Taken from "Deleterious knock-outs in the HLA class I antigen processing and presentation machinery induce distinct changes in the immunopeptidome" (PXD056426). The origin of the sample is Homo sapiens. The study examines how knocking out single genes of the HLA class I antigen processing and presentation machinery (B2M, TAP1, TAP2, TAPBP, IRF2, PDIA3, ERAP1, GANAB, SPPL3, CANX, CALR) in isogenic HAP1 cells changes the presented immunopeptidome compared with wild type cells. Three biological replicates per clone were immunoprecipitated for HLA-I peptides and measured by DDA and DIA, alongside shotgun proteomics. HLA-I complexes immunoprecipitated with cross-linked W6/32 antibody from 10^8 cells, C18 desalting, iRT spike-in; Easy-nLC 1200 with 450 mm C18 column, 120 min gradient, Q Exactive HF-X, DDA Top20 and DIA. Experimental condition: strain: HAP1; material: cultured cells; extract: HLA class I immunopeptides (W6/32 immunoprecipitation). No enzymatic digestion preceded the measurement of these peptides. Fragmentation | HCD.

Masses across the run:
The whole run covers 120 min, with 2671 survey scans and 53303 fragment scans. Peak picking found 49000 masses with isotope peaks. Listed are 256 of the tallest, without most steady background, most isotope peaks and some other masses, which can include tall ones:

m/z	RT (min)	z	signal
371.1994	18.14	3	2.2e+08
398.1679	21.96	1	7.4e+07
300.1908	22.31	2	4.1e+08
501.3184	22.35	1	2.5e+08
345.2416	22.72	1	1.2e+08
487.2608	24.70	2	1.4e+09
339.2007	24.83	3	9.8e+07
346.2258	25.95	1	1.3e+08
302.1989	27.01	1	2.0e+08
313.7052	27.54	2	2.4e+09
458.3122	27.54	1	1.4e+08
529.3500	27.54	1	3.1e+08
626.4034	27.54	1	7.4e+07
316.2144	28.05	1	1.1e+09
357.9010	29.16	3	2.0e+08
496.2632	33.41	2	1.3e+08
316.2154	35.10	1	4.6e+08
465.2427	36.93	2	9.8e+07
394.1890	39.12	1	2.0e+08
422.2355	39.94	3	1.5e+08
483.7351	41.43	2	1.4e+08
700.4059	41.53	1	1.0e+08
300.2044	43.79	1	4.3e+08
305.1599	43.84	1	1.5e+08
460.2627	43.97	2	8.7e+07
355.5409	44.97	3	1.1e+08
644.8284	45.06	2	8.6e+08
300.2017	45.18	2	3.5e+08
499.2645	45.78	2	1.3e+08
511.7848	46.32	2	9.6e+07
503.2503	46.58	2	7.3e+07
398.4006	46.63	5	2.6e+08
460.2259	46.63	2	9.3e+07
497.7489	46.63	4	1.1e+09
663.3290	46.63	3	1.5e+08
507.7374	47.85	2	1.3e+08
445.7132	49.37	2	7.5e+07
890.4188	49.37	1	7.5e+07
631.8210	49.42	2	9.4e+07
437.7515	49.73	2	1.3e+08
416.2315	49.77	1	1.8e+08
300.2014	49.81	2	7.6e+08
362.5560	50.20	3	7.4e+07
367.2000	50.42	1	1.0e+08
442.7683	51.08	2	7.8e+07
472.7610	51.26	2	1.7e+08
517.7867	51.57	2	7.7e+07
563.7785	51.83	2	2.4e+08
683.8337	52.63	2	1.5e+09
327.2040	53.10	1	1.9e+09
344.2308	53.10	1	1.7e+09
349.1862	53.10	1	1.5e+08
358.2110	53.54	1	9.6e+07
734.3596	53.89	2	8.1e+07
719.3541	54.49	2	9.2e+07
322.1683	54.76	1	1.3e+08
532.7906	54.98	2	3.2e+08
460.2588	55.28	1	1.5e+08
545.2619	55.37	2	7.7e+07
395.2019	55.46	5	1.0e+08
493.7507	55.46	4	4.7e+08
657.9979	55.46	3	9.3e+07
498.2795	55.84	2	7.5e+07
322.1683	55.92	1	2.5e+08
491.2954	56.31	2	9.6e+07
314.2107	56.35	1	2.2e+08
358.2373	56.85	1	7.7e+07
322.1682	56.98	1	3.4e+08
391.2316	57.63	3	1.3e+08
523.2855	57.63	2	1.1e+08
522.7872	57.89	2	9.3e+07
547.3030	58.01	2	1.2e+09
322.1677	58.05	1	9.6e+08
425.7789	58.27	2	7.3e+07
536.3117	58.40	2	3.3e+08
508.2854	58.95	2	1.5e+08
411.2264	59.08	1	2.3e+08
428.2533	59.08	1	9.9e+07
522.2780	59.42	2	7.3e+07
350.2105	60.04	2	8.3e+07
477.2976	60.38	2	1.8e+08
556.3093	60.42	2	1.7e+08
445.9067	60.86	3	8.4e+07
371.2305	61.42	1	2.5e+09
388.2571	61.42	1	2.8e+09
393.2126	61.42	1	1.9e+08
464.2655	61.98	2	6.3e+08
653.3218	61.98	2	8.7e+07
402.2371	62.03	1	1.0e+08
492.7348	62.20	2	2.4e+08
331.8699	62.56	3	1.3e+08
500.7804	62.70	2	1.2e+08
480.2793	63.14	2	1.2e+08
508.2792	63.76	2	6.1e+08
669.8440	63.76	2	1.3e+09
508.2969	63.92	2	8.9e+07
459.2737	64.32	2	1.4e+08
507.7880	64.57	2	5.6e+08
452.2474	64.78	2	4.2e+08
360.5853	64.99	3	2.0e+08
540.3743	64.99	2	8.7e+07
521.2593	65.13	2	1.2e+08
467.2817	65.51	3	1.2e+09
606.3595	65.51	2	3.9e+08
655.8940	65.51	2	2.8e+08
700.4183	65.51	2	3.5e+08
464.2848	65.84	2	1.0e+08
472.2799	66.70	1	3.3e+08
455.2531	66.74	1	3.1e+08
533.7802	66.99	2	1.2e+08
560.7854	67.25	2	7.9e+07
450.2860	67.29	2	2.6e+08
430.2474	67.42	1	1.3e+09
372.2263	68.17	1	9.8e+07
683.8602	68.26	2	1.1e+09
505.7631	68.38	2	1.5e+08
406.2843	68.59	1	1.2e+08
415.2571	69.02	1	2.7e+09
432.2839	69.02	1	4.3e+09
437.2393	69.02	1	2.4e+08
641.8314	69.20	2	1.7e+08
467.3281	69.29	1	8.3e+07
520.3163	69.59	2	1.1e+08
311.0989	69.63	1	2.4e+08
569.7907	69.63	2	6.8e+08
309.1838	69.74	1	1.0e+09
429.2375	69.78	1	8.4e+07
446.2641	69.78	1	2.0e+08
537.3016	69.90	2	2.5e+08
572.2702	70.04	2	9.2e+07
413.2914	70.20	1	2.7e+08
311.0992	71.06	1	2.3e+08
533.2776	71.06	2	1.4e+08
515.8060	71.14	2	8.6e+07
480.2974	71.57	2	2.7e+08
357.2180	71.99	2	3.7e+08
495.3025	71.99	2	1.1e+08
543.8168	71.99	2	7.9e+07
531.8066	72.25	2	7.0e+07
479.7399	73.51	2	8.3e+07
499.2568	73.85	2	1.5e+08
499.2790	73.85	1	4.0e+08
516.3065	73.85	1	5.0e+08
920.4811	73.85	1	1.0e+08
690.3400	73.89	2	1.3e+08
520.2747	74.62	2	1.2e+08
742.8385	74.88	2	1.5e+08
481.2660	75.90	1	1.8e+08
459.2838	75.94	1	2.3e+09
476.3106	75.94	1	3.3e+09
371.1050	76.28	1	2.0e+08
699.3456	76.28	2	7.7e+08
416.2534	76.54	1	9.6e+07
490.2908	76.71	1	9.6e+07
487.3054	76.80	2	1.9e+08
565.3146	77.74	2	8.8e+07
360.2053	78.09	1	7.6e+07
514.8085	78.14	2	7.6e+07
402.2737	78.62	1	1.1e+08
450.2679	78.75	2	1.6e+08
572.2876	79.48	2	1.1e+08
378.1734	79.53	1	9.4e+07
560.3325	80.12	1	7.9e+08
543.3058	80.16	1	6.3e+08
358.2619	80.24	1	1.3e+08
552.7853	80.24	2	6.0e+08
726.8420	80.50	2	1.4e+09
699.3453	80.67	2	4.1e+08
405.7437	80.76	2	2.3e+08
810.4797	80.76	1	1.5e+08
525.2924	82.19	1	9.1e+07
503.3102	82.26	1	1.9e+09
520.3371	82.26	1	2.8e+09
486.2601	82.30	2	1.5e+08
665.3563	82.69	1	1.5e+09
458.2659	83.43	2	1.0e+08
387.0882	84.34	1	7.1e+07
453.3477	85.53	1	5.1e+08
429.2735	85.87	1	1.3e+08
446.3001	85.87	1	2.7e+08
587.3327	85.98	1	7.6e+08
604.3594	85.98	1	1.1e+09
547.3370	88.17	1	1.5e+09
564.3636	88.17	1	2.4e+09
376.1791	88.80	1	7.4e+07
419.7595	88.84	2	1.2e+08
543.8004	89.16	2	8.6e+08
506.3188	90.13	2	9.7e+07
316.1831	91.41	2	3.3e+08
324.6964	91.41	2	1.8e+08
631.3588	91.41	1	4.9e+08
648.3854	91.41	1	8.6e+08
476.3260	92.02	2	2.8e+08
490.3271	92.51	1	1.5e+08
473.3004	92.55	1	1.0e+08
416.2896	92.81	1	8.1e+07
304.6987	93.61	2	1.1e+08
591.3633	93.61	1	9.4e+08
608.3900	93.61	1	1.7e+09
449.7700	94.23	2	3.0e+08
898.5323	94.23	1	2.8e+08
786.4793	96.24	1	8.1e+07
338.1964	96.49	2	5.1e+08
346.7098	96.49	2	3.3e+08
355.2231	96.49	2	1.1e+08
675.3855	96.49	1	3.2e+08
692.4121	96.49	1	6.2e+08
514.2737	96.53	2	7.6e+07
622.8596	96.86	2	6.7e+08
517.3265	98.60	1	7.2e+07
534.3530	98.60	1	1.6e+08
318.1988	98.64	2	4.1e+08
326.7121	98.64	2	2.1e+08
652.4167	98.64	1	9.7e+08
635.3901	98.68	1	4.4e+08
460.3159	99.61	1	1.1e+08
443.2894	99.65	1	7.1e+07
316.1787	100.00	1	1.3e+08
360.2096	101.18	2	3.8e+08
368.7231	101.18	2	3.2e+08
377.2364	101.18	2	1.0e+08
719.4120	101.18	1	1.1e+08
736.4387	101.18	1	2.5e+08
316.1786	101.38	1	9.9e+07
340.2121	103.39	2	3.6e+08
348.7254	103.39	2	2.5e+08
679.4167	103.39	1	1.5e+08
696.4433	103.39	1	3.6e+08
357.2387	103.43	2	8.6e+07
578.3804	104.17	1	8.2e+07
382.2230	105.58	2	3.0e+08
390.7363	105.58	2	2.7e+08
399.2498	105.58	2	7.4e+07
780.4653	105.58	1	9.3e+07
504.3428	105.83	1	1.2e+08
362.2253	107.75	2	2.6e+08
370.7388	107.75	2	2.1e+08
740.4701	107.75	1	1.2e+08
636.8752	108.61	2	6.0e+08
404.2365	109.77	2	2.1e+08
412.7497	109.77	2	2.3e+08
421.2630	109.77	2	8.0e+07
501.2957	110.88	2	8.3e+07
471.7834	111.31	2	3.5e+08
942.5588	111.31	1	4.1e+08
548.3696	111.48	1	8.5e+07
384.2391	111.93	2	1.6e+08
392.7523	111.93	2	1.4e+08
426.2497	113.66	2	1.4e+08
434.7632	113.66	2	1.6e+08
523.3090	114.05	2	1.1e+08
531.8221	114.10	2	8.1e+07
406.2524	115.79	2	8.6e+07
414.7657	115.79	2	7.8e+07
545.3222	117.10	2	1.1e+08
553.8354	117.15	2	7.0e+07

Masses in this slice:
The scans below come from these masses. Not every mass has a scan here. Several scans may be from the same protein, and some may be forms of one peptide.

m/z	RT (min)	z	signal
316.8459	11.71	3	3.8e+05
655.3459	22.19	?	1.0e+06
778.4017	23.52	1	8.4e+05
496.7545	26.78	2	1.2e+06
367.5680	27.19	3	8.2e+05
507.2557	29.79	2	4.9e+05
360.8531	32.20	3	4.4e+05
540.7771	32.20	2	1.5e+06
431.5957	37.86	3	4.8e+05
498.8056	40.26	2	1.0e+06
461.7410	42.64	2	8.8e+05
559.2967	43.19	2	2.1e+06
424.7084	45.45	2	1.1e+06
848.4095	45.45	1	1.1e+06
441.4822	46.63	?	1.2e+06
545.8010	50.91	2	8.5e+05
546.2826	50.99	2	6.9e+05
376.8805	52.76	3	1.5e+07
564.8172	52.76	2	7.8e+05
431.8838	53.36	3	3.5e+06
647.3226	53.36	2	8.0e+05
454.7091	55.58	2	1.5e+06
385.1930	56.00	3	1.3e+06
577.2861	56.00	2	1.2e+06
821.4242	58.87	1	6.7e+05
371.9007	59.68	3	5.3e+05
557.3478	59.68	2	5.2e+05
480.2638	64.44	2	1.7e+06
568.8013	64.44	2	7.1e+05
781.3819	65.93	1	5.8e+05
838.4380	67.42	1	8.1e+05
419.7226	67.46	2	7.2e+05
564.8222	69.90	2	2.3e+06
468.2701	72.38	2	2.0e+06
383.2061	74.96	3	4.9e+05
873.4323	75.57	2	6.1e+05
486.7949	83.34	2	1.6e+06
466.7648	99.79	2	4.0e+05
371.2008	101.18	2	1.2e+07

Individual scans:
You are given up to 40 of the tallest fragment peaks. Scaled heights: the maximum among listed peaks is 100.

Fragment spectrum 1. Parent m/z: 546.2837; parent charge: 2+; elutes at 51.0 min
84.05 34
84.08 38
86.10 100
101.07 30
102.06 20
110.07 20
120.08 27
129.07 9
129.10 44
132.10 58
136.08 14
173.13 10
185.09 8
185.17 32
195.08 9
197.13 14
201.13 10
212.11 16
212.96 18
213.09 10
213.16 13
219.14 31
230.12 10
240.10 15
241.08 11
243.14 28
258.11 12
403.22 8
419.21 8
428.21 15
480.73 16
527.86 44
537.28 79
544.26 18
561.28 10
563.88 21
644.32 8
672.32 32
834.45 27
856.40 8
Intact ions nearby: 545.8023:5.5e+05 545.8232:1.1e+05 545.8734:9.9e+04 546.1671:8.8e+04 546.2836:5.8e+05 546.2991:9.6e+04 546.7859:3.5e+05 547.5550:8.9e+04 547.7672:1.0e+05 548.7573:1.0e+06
Annotated peaks: 86.10 is imm L/I; 537.28 is p-H2O²⁺; 132.10 is y1; 84.05 is imm E-H2O; 672.32 is b5-NH3; 219.14 is y2; 101.07 is a1; 120.08 is imm F; 834.45 is y7; 102.06 is imm E; 544.26 is b4-NH3; 480.73 is b8²⁺; 240.10 is b2-H2O; 428.21 is b7-H2O²⁺; 258.11 is b2; 241.08 is b2-NH3; 561.28 is b4; 230.12 is a2; 201.13 is y2-H2O; 185.09 is internal-PS; 856.40 is b7-NH3; 403.22 is y4
Possible identities:
#1 QEFRQPSSL | 99%
Source protein: Ubinuclein-1 (UBN1, Q9NPG3)

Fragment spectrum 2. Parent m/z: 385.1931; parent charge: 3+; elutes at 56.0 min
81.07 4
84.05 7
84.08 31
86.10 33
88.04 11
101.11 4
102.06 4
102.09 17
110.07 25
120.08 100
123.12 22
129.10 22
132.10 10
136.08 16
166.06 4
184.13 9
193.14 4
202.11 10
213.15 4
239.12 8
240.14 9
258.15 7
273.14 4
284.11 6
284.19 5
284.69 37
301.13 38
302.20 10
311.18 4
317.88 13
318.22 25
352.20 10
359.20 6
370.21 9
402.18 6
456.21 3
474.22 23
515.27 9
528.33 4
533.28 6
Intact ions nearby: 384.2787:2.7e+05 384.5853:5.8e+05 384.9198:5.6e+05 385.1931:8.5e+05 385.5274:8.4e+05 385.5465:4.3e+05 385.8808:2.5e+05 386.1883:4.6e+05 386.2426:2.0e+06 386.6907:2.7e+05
Annotated peaks: 120.08 is imm F; 301.13 is internal-YH; 86.10 is imm L/I; 84.08 is imm K-NH3; 110.07 is imm H; 474.22 is b4; 136.08 is imm Y; 88.04 is imm D; 352.20 is y3-H2O; 132.10 is y1; 515.27 is y4-H2O; 370.21 is y3; 240.14 is b2-H2O; 239.12 is internal-HT; 258.15 is b2; 84.05 is imm E-H2O; 359.20 is b3; 533.28 is y4; 402.18 is internal-YHT; 273.14 is internal-YH-CO; 102.06 is imm E; 101.11 is a1; 456.21 is b4-H2O
Possible identities:
#1 KETDFYHTL | 99%
Source protein: Disks large homolog 5 (DLG5, Q8TDM6)

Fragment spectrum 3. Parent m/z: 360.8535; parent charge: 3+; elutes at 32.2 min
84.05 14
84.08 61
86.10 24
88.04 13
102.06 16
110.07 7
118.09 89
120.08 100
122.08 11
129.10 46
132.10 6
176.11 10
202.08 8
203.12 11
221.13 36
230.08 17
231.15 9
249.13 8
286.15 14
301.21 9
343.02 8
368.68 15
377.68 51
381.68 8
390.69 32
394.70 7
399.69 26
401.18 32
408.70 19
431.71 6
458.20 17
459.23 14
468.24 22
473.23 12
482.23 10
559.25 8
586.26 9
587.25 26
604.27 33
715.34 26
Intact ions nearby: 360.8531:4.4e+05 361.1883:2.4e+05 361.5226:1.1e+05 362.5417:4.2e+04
Annotated peaks: 120.08 is imm F; 118.09 is y1; 84.08 is imm K-NH3; 221.13 is internal-TF-CO; 401.18 is b3; 399.69 is b7-H2O²⁺; 587.25 is b5; 715.34 is b6; 408.70 is b7²⁺; 458.20 is b4; 102.06 is imm E; 84.05 is imm E-H2O; 286.15 is b2; 88.04 is imm D; 473.23 is b8-H2O²⁺; 482.23 is b8²⁺; 559.25 is a5; 249.13 is internal-TF
Possible identities:
#1 REDGEKTFV | 99%
Source protein: Polycomb protein SUZ12 (SUZ12, Q15022)

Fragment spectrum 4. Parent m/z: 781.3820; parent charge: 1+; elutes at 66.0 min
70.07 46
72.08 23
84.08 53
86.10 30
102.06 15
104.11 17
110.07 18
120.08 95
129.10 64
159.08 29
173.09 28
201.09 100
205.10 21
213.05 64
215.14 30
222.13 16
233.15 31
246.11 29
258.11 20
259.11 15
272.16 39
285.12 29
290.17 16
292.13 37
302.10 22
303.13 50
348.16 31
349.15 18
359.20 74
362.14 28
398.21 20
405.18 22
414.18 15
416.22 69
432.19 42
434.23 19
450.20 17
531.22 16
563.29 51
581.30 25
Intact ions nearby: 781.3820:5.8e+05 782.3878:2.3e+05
Annotated peaks: 201.09 is b2; 120.08 is imm F; 359.20 is y4-H2O; 416.22 is y5-H2O; 563.29 is y6-H2O; 303.13 is internal-GSGT; 272.16 is y3-H2O; 292.13 is internal-FGS; 348.16 is b3; 233.15 is y2; 86.10 is imm L/I; 215.14 is y2-H2O; 159.08 is internal-GT; 246.11 is internal-SGT; 173.09 is a2; 581.30 is y6; 405.18 is b4; 205.10 is internal-FG; 434.23 is y5; 349.15 is internal-FGSG; 531.22 is b6-H2O; 290.17 is y3; 102.06 is imm E
Possible identities:
#1 AEFGSGTL | 99%
Source protein: Epiplakin (EPPK1, P58107)

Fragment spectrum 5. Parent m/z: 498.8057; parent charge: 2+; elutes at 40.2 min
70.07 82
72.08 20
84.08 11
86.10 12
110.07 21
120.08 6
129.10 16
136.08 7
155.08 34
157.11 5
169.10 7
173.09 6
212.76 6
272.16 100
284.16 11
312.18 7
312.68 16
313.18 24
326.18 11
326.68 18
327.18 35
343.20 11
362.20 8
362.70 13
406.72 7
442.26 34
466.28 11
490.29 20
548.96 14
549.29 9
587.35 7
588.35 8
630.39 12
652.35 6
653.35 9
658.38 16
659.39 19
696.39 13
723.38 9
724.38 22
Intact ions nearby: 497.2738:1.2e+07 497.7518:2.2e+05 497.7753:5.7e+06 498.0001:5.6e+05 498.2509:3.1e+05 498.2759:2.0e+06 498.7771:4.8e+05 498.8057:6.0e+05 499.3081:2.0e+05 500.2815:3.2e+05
Annotated peaks: 272.16 is y3; 70.07 is imm P; 490.29 is p-NH3²⁺; 72.08 is imm V; 86.10 is imm L/I
Possible identities:
#1 REVRALGVP | 45%
#2 something else | 55%
Source protein: Nuclear factor erythroid 2-related factor 3 (NFE2L3, Q9Y4A8), if the peptide is right

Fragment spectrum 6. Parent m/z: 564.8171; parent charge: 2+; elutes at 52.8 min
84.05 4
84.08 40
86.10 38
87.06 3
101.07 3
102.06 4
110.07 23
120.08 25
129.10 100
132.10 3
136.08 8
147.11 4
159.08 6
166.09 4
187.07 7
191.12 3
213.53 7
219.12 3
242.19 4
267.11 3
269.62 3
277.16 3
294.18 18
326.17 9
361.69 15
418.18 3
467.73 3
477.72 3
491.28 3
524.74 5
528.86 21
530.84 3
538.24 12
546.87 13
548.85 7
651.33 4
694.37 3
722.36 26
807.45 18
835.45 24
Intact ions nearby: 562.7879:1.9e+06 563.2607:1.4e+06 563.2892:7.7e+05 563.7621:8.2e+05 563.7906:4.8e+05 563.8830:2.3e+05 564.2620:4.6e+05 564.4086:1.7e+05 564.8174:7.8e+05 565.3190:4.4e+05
Annotated peaks: 84.08 is imm K-NH3; 86.10 is imm L/I; 722.36 is b6; 120.08 is imm F; 835.45 is b7; 110.07 is imm H; 807.45 is a7; 294.18 is y2; 361.69 is b6²⁺; 538.24 is b4; 326.17 is b5²⁺; 242.19 is internal-IK; 166.09 is y1; 651.33 is b5; 84.05 is imm E-H2O; 102.06 is imm E; 694.37 is a6; 267.11 is internal-EH; 277.16 is y2-NH3; 269.62 is b4²⁺
Possible identities:
#1 REHDIAIKF | 99%
Source protein: Cell division cycle protein 27 homolog (CDC27, P30260)

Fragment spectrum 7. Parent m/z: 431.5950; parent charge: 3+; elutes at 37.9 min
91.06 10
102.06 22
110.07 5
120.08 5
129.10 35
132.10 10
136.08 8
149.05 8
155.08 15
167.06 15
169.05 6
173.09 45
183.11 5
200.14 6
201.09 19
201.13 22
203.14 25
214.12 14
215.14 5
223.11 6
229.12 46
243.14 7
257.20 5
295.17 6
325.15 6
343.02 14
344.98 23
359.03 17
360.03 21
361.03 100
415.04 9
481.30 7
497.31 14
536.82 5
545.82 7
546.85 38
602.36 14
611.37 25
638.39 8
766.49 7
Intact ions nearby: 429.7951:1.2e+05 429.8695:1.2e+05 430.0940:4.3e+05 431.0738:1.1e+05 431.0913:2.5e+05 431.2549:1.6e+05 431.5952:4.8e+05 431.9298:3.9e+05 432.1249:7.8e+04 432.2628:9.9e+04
Annotated peaks: 173.09 is a2; 546.85 is y9²⁺; 611.37 is y10²⁺; 102.06 is imm E; 201.09 is b2; 497.31 is y8²⁺; 602.36 is y10-H2O²⁺; 132.10 is y1; 136.08 is imm Y; 638.39 is y5; 766.49 is y6; 295.17 is y2
Possible identities:
#1 AEVNLKKKSYL | 99%
Source protein: Exosome complex component RRP43 (EXOSC8, Q96B26)

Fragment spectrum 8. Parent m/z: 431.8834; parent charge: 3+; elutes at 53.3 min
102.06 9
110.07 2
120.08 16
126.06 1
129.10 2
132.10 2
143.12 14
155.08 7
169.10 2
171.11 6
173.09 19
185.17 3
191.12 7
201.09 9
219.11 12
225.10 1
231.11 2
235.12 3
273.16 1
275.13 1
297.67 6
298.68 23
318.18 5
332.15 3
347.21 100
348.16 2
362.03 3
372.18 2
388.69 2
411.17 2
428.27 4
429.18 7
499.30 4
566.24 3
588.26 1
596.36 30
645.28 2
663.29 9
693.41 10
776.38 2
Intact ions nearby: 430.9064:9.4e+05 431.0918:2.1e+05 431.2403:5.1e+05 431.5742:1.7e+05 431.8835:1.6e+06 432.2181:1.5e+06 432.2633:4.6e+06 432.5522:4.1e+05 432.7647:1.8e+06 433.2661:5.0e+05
Annotated peaks: 173.09 is a2; 120.08 is imm F; 663.29 is y6; 102.06 is imm E; 201.09 is b2; 429.18 is y4; 318.18 is internal-FAV; 332.15 is y6²⁺; 566.24 is y5; 776.38 is y7; 372.18 is internal-PHH; 110.07 is imm H; 388.69 is y7²⁺; 645.28 is y6-H2O; 411.17 is y4-H2O; 348.16 is b3; 588.26 is internal-PHHSE
Possible identities:
#1 AEFAVLPHHSEG | 99%
Source protein: Extracellular matrix organizing protein FRAS1 (FRAS1, Q86XX4)

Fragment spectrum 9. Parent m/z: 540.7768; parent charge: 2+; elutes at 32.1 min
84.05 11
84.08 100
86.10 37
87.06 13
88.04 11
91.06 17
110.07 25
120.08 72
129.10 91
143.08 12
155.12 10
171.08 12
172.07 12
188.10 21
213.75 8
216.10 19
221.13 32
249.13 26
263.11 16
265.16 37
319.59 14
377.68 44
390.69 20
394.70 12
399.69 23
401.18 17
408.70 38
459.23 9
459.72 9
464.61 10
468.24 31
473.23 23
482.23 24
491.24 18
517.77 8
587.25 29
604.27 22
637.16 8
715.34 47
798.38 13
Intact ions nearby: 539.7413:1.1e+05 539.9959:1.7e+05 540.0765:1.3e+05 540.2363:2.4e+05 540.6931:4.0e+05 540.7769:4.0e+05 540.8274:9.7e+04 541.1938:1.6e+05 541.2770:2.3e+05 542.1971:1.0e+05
Same neutral mass as scan 3, at another charge and at about the same time. The peaks in common include that scan's b3, b5, b6, b7²⁺ and b8²⁺.
Annotated peaks: 84.08 is imm K-NH3; 120.08 is imm F; 715.34 is b6; 408.70 is b7²⁺; 265.16 is y2; 587.25 is b5; 482.23 is b8²⁺; 473.23 is b8-H2O²⁺; 399.69 is b7-H2O²⁺; 401.18 is b3; 798.38 is b7-H2O; 84.05 is imm E-H2O; 88.04 is imm D
Possible identities:
#1 REDGEKTFV | 99%
Source protein: Polycomb protein SUZ12 (SUZ12, Q15022)

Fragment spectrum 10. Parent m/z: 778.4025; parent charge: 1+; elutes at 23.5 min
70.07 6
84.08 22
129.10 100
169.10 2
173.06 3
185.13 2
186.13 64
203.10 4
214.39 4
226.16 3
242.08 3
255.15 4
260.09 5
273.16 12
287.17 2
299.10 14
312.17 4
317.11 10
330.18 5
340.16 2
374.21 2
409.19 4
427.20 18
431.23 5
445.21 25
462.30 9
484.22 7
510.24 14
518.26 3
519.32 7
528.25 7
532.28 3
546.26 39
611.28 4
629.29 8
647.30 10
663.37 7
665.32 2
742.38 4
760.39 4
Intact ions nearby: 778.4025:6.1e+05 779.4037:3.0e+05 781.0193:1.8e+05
Annotated peaks: 546.26 is b6; 445.21 is b5; 84.08 is imm K-NH3; 427.20 is b5-H2O; 299.10 is b4-H2O; 273.16 is internal-SGK; 647.30 is b7; 317.11 is b4; 462.30 is y4; 629.29 is b7-H2O; 528.25 is b6-H2O; 663.37 is y7; 519.32 is y5; 260.09 is b3; 330.18 is internal-GSGK; 760.39 is p-H2O; 255.15 is internal-SGK-H2O; 518.26 is a6; 173.06 is b2; 374.21 is internal-SGKT; 287.17 is internal-GKT
Possible identities:
#1 DGSGKTTL | 99%
Source protein: Cytoplasmic dynein 1 light intermediate chain 2 (DYNC1LI2, O43237)

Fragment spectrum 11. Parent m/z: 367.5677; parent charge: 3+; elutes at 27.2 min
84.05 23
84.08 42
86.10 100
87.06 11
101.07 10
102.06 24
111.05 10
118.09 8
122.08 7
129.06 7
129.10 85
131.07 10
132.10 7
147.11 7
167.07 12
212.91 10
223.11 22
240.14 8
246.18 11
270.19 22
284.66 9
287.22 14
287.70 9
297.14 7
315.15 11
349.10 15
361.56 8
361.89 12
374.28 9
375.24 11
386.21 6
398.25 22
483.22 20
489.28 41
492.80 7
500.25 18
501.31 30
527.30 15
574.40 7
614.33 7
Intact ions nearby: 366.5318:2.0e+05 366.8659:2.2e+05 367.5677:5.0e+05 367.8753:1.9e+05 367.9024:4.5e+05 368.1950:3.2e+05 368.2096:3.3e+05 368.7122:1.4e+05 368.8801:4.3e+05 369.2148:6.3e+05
Annotated peaks: 86.10 is imm L/I; 84.08 is imm K-NH3; 102.06 is imm E; 84.05 is imm E-H2O; 270.19 is b2; 398.25 is b3; 527.30 is b4; 361.89 is p-NH3³⁺; 246.18 is y2; 101.07 is imm Q; 374.28 is y3; 287.70 is y5²⁺; 118.09 is y1; 361.56 is p-H2O³⁺; 574.40 is y5; 614.33 is b5
Possible identities:
#1 RLQESLKKV | 99%
Source protein: Pyridoxal-dependent decarboxylase domain-containing protein 1 (PDXDC1, Q6P996)

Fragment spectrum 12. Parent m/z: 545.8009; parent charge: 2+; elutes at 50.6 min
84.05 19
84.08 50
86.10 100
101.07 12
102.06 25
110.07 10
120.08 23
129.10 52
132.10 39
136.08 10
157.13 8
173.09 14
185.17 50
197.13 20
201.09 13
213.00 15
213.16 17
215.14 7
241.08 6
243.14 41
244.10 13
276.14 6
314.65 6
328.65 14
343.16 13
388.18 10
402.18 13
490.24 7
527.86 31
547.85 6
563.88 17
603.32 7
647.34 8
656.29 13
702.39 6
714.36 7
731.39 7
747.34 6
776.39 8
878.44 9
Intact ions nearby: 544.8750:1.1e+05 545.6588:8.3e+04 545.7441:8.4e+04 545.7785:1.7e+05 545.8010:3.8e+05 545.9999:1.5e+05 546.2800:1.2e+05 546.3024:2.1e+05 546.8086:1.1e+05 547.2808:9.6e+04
Annotated peaks: 86.10 is imm L/I; 185.17 is a2; 84.08 is imm K-NH3; 243.14 is y2-H2O; 132.10 is y1; 102.06 is imm E; 84.05 is imm E-H2O; 213.16 is b2; 343.16 is internal-DVQ; 101.07 is imm Q; 878.44 is y7; 603.32 is b5; 490.24 is internal-M(+15.99)KDV; 702.39 is b6
Possible identities:
#1 VLM(+15.99)KDVQEI | 99%
Source protein: Protein LLP homolog (LLPH, Q9BRT6)

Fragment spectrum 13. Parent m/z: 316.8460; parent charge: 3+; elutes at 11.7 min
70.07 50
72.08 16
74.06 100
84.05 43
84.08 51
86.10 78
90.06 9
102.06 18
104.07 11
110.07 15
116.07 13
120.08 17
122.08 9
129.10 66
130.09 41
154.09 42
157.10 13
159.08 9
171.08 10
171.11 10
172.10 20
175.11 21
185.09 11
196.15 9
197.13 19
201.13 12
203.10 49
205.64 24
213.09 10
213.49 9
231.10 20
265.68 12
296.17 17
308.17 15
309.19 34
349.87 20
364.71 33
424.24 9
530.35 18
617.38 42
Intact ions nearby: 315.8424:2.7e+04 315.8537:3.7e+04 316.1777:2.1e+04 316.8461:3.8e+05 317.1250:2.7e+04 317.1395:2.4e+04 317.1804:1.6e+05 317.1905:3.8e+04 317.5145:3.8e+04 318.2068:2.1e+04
Annotated peaks: 74.06 is a1; 86.10 is imm L/I; 84.08 is imm K-NH3; 203.10 is b2; 84.05 is imm E-H2O; 617.38 is y6; 309.19 is y6²⁺; 364.71 is y7-H2O²⁺; 175.11 is a2; 102.06 is imm E; 530.35 is y5; 265.68 is y5²⁺; 185.09 is b2-H2O; 424.24 is y8²⁺
Possible identities:
#1 TTESGGRKL | 99%
Source protein: Cysteine-rich PDZ-binding protein (CRIPT, Q9P021)

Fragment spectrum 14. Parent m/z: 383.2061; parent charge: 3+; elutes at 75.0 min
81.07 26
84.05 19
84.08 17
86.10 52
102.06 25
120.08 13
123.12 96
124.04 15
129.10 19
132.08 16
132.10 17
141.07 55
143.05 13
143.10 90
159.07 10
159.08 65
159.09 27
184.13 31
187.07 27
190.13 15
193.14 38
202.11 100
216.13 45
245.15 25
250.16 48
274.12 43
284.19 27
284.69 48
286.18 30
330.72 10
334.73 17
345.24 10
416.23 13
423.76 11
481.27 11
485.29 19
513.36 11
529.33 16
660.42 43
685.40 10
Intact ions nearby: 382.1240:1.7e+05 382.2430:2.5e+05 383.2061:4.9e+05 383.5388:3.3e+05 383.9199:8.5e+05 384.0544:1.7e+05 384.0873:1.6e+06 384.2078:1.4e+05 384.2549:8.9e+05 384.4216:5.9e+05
Annotated peaks: 159.08 is a2; 86.10 is imm L/I; 660.42 is y5; 159.09 is imm W; 187.07 is b2; 102.06 is imm E; 84.05 is imm E-H2O; 84.08 is imm K-NH3; 132.10 is y1; 529.33 is internal-FRPK; 120.08 is imm F; 513.36 is y4; 423.76 is y6²⁺; 481.27 is y7²⁺; 330.72 is y5²⁺
Possible identities:
#1 GEDWFRPKL | 99%
Source protein: MAD2L1-binding protein (MAD2L1BP, Q15013)

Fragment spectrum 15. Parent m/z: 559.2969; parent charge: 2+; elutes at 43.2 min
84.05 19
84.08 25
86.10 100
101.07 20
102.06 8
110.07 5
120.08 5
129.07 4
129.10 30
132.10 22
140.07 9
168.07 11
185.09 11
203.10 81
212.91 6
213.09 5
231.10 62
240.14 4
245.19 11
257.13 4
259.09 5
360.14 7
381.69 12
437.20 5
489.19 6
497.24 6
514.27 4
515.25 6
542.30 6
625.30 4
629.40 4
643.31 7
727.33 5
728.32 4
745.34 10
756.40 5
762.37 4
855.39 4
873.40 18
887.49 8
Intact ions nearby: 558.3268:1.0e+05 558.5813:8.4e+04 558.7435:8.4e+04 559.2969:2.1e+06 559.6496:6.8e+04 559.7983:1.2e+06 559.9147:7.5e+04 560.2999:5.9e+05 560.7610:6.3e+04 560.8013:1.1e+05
Annotated peaks: 86.10 is imm L/I; 203.10 is a2; 231.10 is b2; 84.08 is imm K-NH3; 132.10 is y1; 101.07 is imm Q; 84.05 is imm E-H2O; 873.40 is b7; 245.19 is y2; 745.34 is b6; 102.06 is imm E; 887.49 is y7; 360.14 is b3; 515.25 is internal-EEKQ; 489.19 is b4; 437.20 is b7²⁺; 259.09 is internal-EE; 213.09 is b2-H2O; 727.33 is b6-H2O; 728.32 is b6-NH3; 629.40 is y5; 257.13 is internal-QQ; 514.27 is internal-EKQQ; 855.39 is b7-H2O
Possible identities:
#1 TEEEKQQIL | 99%
Source protein: Cytoplasmic dynein 1 intermediate chain 2 (DYNC1I2, Q13409) (or a close relative)

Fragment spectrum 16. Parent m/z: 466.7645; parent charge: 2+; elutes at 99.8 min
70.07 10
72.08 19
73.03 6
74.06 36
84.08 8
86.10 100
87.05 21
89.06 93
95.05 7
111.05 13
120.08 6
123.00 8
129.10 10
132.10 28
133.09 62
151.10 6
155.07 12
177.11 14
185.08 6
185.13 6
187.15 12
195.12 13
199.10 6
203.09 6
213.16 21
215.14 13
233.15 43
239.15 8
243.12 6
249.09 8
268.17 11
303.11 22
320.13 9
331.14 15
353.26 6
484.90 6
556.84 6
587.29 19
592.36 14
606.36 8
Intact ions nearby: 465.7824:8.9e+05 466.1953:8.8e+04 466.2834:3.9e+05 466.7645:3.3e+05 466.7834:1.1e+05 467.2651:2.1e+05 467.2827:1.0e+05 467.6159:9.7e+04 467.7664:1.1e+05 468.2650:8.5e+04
Annotated peaks: 86.10 is imm L/I; 233.15 is y2; 74.06 is a1; 132.10 is y1; 587.29 is b6; 215.14 is y2-H2O; 268.17 is internal-PGL; 70.07 is imm P; 320.13 is b3; 249.09 is b2
Possible identities:
#1 TM(+15.99)APGLITL | 99%
Source protein: Bifunctional 3'-phosphoadenosine 5'-phosphosulfate synthase 1 (PAPSS1, O43252)

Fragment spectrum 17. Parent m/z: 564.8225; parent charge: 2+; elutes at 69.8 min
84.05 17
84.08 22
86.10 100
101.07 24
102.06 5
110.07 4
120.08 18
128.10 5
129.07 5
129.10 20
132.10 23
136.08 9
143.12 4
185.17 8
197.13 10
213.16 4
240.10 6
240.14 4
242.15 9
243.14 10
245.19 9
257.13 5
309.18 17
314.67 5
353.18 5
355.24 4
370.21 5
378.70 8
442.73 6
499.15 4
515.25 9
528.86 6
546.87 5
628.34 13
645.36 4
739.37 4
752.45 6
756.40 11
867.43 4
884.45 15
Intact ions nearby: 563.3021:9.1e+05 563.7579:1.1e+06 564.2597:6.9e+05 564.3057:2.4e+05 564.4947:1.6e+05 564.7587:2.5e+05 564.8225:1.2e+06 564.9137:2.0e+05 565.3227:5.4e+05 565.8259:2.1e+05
Annotated peaks: 86.10 is imm L/I; 101.07 is imm Q; 132.10 is y1; 84.08 is imm K-NH3; 84.05 is imm E-H2O; 884.45 is b7; 628.34 is b5; 756.40 is b6; 515.25 is b4; 245.19 is y2; 242.15 is internal-QL; 378.70 is b6²⁺; 442.73 is b7²⁺; 257.13 is internal-QQ; 102.06 is imm E; 314.67 is b5²⁺; 370.21 is internal-QLQ; 867.43 is b7-NH3; 355.24 is y3-H2O; 240.14 is b2-H2O; 739.37 is b6-NH3
Possible identities:
#1 KEEQLQQIL | 99%
Source protein: CDK-activating kinase assembly factor MAT1 (MNAT1, P51948)

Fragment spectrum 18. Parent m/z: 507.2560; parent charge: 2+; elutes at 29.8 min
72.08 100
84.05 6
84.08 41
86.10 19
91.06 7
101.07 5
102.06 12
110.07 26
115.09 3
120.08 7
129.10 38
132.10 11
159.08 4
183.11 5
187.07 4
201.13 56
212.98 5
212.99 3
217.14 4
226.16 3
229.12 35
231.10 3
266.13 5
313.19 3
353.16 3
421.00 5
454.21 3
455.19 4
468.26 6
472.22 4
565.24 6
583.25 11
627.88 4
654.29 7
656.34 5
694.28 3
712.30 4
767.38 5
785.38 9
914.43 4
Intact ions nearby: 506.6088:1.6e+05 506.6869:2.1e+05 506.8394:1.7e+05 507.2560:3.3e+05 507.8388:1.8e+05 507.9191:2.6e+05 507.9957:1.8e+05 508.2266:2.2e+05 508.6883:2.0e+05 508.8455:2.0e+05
Annotated peaks: 72.08 is imm V; 201.13 is a2; 229.12 is b2; 110.07 is imm H; 86.10 is imm L/I; 102.06 is imm E; 132.10 is y1; 785.38 is y7; 84.05 is imm E-H2O; 468.26 is y4; 266.13 is internal-HQ; 656.34 is y6; 767.38 is y7-H2O; 101.07 is imm Q; 914.43 is y8; 455.19 is internal-ETSH; 231.10 is internal-ET; 353.16 is internal-SHQ; 313.19 is y3-H2O; 454.21 is internal-TSHQ
Possible identities:
#1 VEETSHQAL | 99%
Source protein: Conserved oligomeric Golgi complex subunit 7 (COG7, P83436)

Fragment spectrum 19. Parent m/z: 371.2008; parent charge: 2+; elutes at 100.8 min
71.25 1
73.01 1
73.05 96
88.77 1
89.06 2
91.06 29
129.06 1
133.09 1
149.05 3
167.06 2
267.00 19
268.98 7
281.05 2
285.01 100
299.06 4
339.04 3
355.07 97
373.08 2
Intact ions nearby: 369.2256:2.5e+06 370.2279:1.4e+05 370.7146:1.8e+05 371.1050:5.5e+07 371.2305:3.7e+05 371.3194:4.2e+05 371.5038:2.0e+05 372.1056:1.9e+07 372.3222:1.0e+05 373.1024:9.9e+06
Annotated peaks: no assignments
Possible identities: unidentified

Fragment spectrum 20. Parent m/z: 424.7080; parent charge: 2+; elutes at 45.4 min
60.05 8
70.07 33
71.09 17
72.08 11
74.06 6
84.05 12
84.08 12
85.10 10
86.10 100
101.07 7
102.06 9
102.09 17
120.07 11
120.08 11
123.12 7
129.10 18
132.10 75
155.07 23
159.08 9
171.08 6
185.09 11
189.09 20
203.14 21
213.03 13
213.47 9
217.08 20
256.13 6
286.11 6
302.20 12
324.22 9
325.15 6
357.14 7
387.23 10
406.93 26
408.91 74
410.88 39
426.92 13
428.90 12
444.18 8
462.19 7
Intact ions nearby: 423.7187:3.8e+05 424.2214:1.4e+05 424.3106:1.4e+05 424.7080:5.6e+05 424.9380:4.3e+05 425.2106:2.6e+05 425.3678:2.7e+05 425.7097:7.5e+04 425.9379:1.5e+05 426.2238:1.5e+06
Annotated peaks: 86.10 is imm L/I; 132.10 is y1; 70.07 is imm P; 203.14 is y2; 189.09 is a2; 217.08 is b2; 84.05 is imm E-H2O; 185.09 is internal-SP; 387.23 is y4; 159.08 is internal-SA; 102.06 is imm E; 444.18 is b5-H2O; 60.05 is a1; 462.19 is b5; 357.14 is b4-H2O; 286.11 is b3-H2O; 256.13 is internal-ASP
Possible identities:
#1 SESASPSAL | 99%
Source protein: RAF proto-oncogene serine/threonine-protein kinase (RAF1, P04049)

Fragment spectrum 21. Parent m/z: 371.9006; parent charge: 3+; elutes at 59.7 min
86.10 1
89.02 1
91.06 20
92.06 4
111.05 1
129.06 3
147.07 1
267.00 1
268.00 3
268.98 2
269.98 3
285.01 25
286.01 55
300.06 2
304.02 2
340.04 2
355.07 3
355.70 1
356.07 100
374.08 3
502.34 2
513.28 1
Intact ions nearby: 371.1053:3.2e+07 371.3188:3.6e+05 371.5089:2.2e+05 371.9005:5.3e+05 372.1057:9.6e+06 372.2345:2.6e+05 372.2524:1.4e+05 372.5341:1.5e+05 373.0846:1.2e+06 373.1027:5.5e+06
Annotated peaks: 502.34 is y4; 86.10 is imm L/I; 513.28 is b4
Possible identities:
#1 RLNEVIRTL | 90%
Source protein: Focadhesin (FOCAD, Q5VW36)

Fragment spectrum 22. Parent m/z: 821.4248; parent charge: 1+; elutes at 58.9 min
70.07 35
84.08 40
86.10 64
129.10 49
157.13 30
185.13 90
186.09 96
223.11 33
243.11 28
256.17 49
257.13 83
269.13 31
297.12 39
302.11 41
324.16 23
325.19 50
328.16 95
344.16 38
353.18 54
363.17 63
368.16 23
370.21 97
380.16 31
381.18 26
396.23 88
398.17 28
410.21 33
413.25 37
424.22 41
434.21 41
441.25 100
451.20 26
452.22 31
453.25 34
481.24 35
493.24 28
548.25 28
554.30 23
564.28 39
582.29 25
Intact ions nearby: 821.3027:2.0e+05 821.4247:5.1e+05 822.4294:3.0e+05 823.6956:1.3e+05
Annotated peaks: 441.25 is b5; 370.21 is b4; 186.09 is internal-AN; 328.16 is internal-AANA; 185.13 is b2; 257.13 is internal-AAN; 86.10 is imm L/I; 363.17 is y4-H2O; 353.18 is b4-NH3; 256.17 is b3; 424.22 is b5-NH3; 434.21 is y5-H2O; 344.16 is internal-NAGT; 413.25 is a5; 481.24 is b6-NH3; 223.11 is y2; 452.22 is y5; 157.13 is a2; 243.11 is internal-NAG; 548.25 is y6-H2O; 381.18 is y4; 582.29 is b7-NH3; 324.16 is y3
Possible identities:
#1 LAANAGTGF | 99%
Source protein: Amyloid beta precursor like protein 2 (APLP2, Q06481)

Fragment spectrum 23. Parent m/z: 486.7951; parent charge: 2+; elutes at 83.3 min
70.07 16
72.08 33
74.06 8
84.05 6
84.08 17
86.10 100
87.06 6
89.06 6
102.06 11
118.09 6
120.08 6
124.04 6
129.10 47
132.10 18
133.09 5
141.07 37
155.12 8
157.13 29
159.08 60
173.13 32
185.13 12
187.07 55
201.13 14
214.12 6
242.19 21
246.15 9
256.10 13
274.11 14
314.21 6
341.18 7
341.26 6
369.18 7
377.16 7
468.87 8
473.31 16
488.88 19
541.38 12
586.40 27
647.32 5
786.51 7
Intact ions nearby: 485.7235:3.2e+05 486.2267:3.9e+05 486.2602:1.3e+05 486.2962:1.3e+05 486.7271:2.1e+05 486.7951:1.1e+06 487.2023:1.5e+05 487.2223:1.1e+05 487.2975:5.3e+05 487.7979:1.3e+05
Annotated peaks: 86.10 is imm L/I; 159.08 is a2; 187.07 is b2; 72.08 is imm V; 173.13 is internal-SI-CO; 586.40 is y5; 242.19 is internal-LK; 132.10 is y1; 84.08 is imm K-NH3; 473.31 is y4; 274.11 is b3; 201.13 is internal-SI; 256.10 is b3-H2O; 102.06 is imm E; 246.15 is y2; 369.18 is b4-H2O; 786.51 is y7; 84.05 is imm E-H2O; 214.12 is internal-VN; 341.26 is internal-LKV; 87.06 is imm N; 314.21 is internal-SIL
Possible identities:
#1 GESILKVNL | 99%
Source protein: Isoaspartyl peptidase/L-asparaginase (ASRGL1, Q7L266)

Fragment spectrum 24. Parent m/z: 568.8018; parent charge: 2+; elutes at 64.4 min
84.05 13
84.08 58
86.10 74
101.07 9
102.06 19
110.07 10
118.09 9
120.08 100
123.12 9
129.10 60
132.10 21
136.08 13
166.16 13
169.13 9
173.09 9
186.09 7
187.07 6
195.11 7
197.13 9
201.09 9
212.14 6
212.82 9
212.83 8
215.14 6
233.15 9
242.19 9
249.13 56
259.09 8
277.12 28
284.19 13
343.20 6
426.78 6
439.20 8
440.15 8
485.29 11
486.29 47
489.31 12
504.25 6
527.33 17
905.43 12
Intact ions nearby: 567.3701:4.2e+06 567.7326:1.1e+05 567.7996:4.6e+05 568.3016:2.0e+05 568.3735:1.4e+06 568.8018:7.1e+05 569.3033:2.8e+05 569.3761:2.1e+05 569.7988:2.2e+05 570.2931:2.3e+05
Annotated peaks: 120.08 is imm F; 86.10 is imm L/I; 84.08 is imm K-NH3; 249.13 is a2; 277.12 is b2; 132.10 is y1; 102.06 is imm E; 84.05 is imm E-H2O; 489.31 is y4; 242.19 is internal-LK; 233.15 is y2; 101.07 is imm Q; 259.09 is internal-EE; 215.14 is y2-H2O; 343.20 is y3-H2O
Possible identities:
#1 FEEELKQTL | 99%
Source protein: Hyaluronan mediated motility receptor (HMMR, O75330)

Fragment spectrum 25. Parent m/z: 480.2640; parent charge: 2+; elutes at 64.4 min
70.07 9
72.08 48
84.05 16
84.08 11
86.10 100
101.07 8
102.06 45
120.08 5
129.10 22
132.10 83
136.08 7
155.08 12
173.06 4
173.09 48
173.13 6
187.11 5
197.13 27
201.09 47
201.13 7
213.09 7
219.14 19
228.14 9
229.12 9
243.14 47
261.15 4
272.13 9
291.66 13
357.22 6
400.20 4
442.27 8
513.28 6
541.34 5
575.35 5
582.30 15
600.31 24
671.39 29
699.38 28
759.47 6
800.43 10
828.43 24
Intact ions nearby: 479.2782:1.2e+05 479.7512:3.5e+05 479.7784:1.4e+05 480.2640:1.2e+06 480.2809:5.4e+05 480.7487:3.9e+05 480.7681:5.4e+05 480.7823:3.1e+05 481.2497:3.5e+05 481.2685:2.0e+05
Annotated peaks: no assignments
Possible identities: none found

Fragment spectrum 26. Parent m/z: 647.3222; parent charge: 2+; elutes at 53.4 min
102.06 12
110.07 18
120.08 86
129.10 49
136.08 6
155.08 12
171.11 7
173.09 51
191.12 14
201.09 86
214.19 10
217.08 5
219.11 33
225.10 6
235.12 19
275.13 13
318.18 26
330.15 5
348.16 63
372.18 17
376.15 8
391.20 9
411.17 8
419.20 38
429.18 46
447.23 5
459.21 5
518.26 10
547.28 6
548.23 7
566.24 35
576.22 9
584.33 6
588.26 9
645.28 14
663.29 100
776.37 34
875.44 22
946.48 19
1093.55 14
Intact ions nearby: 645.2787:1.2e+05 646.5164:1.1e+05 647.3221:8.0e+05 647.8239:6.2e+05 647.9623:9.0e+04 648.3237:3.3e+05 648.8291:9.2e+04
The same neutral mass as scan 8, at another charge and at about the same time. The peaks in common include scan 8's b2, b3, y4, y5, y6 and y7.
Annotated peaks: 663.29 is y6; 201.09 is b2; 120.08 is imm F; 348.16 is b3; 173.09 is a2; 429.18 is y4; 419.20 is b4; 566.24 is y5; 776.37 is y7; 219.11 is internal-FA; 318.18 is internal-FAV; 875.44 is y8; 946.48 is y9; 235.12 is internal-PH; 110.07 is imm H; 372.18 is internal-PHH; 645.28 is y6-H2O; 191.12 is internal-FA-CO; 1093.55 is y10; 275.13 is internal-HH; 102.06 is imm E; 518.26 is b5; 391.20 is a4; 588.26 is internal-PHHSE; 411.17 is y4-H2O; 171.11 is internal-AV; 548.23 is y5-H2O; 547.28 is y10²⁺; 225.10 is internal-HS; 447.23 is internal-EFAV; 459.21 is internal-PHHS; 217.08 is internal-SE; 330.15 is b3-H2O
Possible identities:
#1 AEFAVLPHHSEG | 99%
Source protein: Extracellular matrix organizing protein FRAS1 (FRAS1, Q86XX4)

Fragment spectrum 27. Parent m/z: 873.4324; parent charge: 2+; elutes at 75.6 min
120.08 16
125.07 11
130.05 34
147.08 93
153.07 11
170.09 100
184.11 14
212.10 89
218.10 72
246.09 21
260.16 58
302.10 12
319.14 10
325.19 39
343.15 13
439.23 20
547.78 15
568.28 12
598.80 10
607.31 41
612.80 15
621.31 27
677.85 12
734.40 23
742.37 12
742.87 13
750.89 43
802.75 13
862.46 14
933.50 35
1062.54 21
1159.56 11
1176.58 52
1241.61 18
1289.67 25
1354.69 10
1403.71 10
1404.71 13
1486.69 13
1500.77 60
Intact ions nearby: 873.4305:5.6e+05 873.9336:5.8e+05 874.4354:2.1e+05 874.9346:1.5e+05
Annotated peaks: no assignments
Possible identities: not identified

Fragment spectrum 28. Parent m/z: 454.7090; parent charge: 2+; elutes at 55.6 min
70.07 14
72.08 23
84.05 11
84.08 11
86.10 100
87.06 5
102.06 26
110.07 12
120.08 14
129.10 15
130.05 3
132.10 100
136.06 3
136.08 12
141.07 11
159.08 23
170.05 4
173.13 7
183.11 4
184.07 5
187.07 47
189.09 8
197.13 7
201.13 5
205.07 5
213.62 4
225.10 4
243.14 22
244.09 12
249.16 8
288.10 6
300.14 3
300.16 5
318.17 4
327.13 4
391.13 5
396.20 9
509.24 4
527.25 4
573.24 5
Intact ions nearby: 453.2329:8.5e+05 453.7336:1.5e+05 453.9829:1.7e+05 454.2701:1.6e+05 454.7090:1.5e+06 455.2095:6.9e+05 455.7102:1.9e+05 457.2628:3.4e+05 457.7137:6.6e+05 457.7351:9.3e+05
Annotated peaks: 132.10 is y1; 86.10 is imm L/I; 187.07 is b2; 102.06 is imm E; 72.08 is imm V; 159.08 is a2; 243.14 is y2-H2O; 244.09 is b3; 84.05 is imm E-H2O; 173.13 is internal-TV-CO; 300.16 is y3-H2O; 391.13 is b4; 205.07 is internal-GM(+15.99); 201.13 is internal-TV; 573.24 is b6-H2O; 527.25 is b6-CH4SO; 318.17 is y3; 183.11 is internal-TV-H2O; 327.13 is b4-CH4SO
Possible identities:
#1 GEGM(+15.99)TVGEL | 99%
Source protein: Modulator of apoptosis 1 (MOAP1, Q96BY2)

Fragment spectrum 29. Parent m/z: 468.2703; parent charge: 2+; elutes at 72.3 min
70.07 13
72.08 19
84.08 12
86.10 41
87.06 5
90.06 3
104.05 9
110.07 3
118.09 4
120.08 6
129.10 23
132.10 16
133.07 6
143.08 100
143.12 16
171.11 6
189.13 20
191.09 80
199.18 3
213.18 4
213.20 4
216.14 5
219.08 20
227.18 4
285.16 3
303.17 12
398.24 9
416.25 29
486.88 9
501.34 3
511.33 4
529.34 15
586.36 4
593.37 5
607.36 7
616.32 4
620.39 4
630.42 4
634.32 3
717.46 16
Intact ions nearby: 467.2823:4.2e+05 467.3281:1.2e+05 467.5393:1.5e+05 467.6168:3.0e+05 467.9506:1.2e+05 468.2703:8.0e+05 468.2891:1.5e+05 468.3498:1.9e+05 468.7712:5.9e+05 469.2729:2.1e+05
Annotated peaks: 191.09 is a2; 86.10 is imm L/I; 416.25 is internal-SSKI; 219.08 is b2; 189.13 is y2; 132.10 is y1; 717.46 is y7; 84.08 is imm K-NH3; 303.17 is internal-SSK; 104.05 is imm M; 171.11 is y2-H2O; 616.32 is b6-H2O; 630.42 is y6; 634.32 is b6; 285.16 is internal-SSK-H2O
Possible identities:
#1 SMSSKIIGI | 99%
Source protein: T-complex protein 1 subunit alpha (TCP1, P17987)

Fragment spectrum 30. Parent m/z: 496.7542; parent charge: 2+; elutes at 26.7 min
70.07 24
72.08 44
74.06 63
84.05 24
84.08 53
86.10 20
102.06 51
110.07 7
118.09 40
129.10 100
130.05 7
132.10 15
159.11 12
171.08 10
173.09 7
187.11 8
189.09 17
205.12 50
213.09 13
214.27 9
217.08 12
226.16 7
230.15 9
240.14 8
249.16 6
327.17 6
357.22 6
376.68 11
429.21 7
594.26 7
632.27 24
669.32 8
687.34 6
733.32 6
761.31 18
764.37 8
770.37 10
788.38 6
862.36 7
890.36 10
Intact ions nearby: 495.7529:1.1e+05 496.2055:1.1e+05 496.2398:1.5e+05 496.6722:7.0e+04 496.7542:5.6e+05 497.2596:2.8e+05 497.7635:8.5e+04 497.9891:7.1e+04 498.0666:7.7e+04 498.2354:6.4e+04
Annotated peaks: 74.06 is imm T; 84.08 is imm K-NH3; 102.06 is imm E; 205.12 is y2; 72.08 is imm V; 118.09 is y1; 84.05 is imm E-H2O; 770.37 is b8-H2O; 230.15 is a2; 240.14 is b2-H2O; 669.32 is b7-H2O; 187.11 is y2-H2O; 429.21 is b9-H2O²⁺; 357.22 is b3; 687.34 is b7; 788.38 is b8
Possible identities:
#1 KEVGDGTTSV | 90%
Source protein: T-complex protein 1 subunit alpha (TCP1, P17987)

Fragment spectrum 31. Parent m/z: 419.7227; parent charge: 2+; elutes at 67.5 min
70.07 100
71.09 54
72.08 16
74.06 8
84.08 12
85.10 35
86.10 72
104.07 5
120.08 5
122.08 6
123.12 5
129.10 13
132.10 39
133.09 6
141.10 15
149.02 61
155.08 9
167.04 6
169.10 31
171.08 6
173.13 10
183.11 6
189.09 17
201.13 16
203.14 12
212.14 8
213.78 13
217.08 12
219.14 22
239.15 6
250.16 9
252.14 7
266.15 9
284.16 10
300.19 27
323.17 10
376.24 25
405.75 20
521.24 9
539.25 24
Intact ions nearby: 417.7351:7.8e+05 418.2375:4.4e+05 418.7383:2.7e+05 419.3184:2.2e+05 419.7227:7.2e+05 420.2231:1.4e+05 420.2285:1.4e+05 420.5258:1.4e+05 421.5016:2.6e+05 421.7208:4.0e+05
Annotated peaks: 70.07 is imm P; 86.10 is imm L/I; 132.10 is y1; 169.10 is internal-PA; 300.19 is y3; 539.25 is b6; 189.09 is a2; 141.10 is internal-PA-CO; 217.08 is b2; 203.14 is y2; 323.17 is internal-GPPA; 266.15 is internal-PPA; 521.24 is b6-H2O; 155.08 is internal-GP; 252.14 is internal-GPP
Possible identities:
#1 SEGPPAPAL | 99%
Source protein: Unconventional myosin-IXb (MYO9B, Q13459)

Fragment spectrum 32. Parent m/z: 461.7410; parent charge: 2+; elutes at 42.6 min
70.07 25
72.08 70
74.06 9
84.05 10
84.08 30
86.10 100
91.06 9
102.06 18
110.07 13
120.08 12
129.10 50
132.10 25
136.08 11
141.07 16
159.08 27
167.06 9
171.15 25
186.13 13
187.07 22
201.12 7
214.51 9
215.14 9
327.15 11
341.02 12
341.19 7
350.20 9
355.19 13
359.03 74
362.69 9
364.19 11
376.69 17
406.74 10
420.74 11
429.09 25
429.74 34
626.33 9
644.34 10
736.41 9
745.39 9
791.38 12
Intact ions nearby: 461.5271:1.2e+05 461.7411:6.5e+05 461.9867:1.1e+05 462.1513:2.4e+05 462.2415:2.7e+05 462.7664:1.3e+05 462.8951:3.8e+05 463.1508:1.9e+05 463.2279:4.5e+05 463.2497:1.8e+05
Annotated peaks: 86.10 is imm L/I; 429.74 is p-CH4SO²⁺; 159.08 is a2; 132.10 is y1; 187.07 is b2; 102.06 is imm E; 791.38 is b7; 644.34 is b6; 84.05 is imm E-H2O; 74.06 is imm T; 626.33 is b6-H2O; 215.14 is y2-CH4SO; 736.41 is y6
Possible identities:
#1 GELRTSM(+15.99)L | 70%
#2 something else | 30%
Source protein: Vacuolar protein sorting-associated protein 35 (VPS35, Q96QK1), if the peptide is right

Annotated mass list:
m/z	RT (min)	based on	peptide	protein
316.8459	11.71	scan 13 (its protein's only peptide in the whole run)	TTESGGRKL	CRIPT (rests on one peptide)
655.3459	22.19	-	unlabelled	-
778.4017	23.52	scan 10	DGSGKTTL	DYNC1LI2
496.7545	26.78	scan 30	KEVGDGTTSV	TCP1
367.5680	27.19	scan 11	RLQESLKKV	PDXDC1
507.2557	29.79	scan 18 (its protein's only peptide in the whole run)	VEETSHQAL	COG7 (rests on one peptide)
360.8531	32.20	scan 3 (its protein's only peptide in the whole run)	REDGEKTFV	SUZ12 (rests on one peptide)
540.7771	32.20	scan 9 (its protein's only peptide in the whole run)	REDGEKTFV	SUZ12 (rests on one peptide)
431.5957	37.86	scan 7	AEVNLKKKSYL	EXOSC8
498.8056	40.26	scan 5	REVRALGVP (only a guess)	NFE2L3, if the peptide is right
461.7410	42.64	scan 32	GELRTSM(+15.99)L (uncertain)	VPS35, if the peptide is right
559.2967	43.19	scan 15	TEEEKQQIL	DYNC1I2 (or a close relative)
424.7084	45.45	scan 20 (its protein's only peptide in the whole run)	SESASPSAL	RAF1 (rests on one peptide)
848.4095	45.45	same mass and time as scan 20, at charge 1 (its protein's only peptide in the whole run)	SESASPSAL	RAF1 (rests on one peptide)
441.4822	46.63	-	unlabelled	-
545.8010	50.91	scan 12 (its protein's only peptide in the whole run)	VLM(+15.99)KDVQEI	LLPH (rests on one peptide)
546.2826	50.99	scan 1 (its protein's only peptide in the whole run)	QEFRQPSSL	UBN1 (rests on one peptide)
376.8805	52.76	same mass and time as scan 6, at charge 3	REHDIAIKF	CDC27
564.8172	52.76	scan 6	REHDIAIKF	CDC27
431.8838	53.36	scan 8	AEFAVLPHHSEG	FRAS1
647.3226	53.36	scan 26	AEFAVLPHHSEG	FRAS1
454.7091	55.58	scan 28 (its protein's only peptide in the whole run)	GEGM(+15.99)TVGEL	MOAP1 (rests on one peptide)
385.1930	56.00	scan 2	KETDFYHTL	DLG5
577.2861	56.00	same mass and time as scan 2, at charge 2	KETDFYHTL	DLG5
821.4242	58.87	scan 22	LAANAGTGF	APLP2
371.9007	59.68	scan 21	RLNEVIRTL	FOCAD
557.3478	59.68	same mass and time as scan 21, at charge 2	RLNEVIRTL	FOCAD
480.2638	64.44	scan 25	unlabelled	-
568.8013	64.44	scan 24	FEEELKQTL	HMMR
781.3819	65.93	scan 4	AEFGSGTL	EPPK1
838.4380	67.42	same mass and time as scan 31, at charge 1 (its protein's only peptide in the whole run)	SEGPPAPAL	MYO9B (rests on one peptide)
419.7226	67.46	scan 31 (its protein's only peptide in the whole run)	SEGPPAPAL	MYO9B (rests on one peptide)
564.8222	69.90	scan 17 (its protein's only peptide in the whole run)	KEEQLQQIL	MNAT1 (rests on one peptide)
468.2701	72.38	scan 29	SMSSKIIGI	TCP1
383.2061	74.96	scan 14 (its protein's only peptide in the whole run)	GEDWFRPKL	MAD2L1BP (rests on one peptide)
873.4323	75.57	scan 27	unlabelled	-
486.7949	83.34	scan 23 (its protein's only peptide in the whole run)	GESILKVNL	ASRGL1 (rests on one peptide)
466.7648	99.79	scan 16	TM(+15.99)APGLITL	PAPSS1
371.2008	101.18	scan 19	unlabelled	-

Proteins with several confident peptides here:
- Scans 29 and 30: 2 peptides of T-complex protein 1 subunit alpha (TCP1, P17987). These scans cover residues 84-93 and 155-163 of its 556 residues.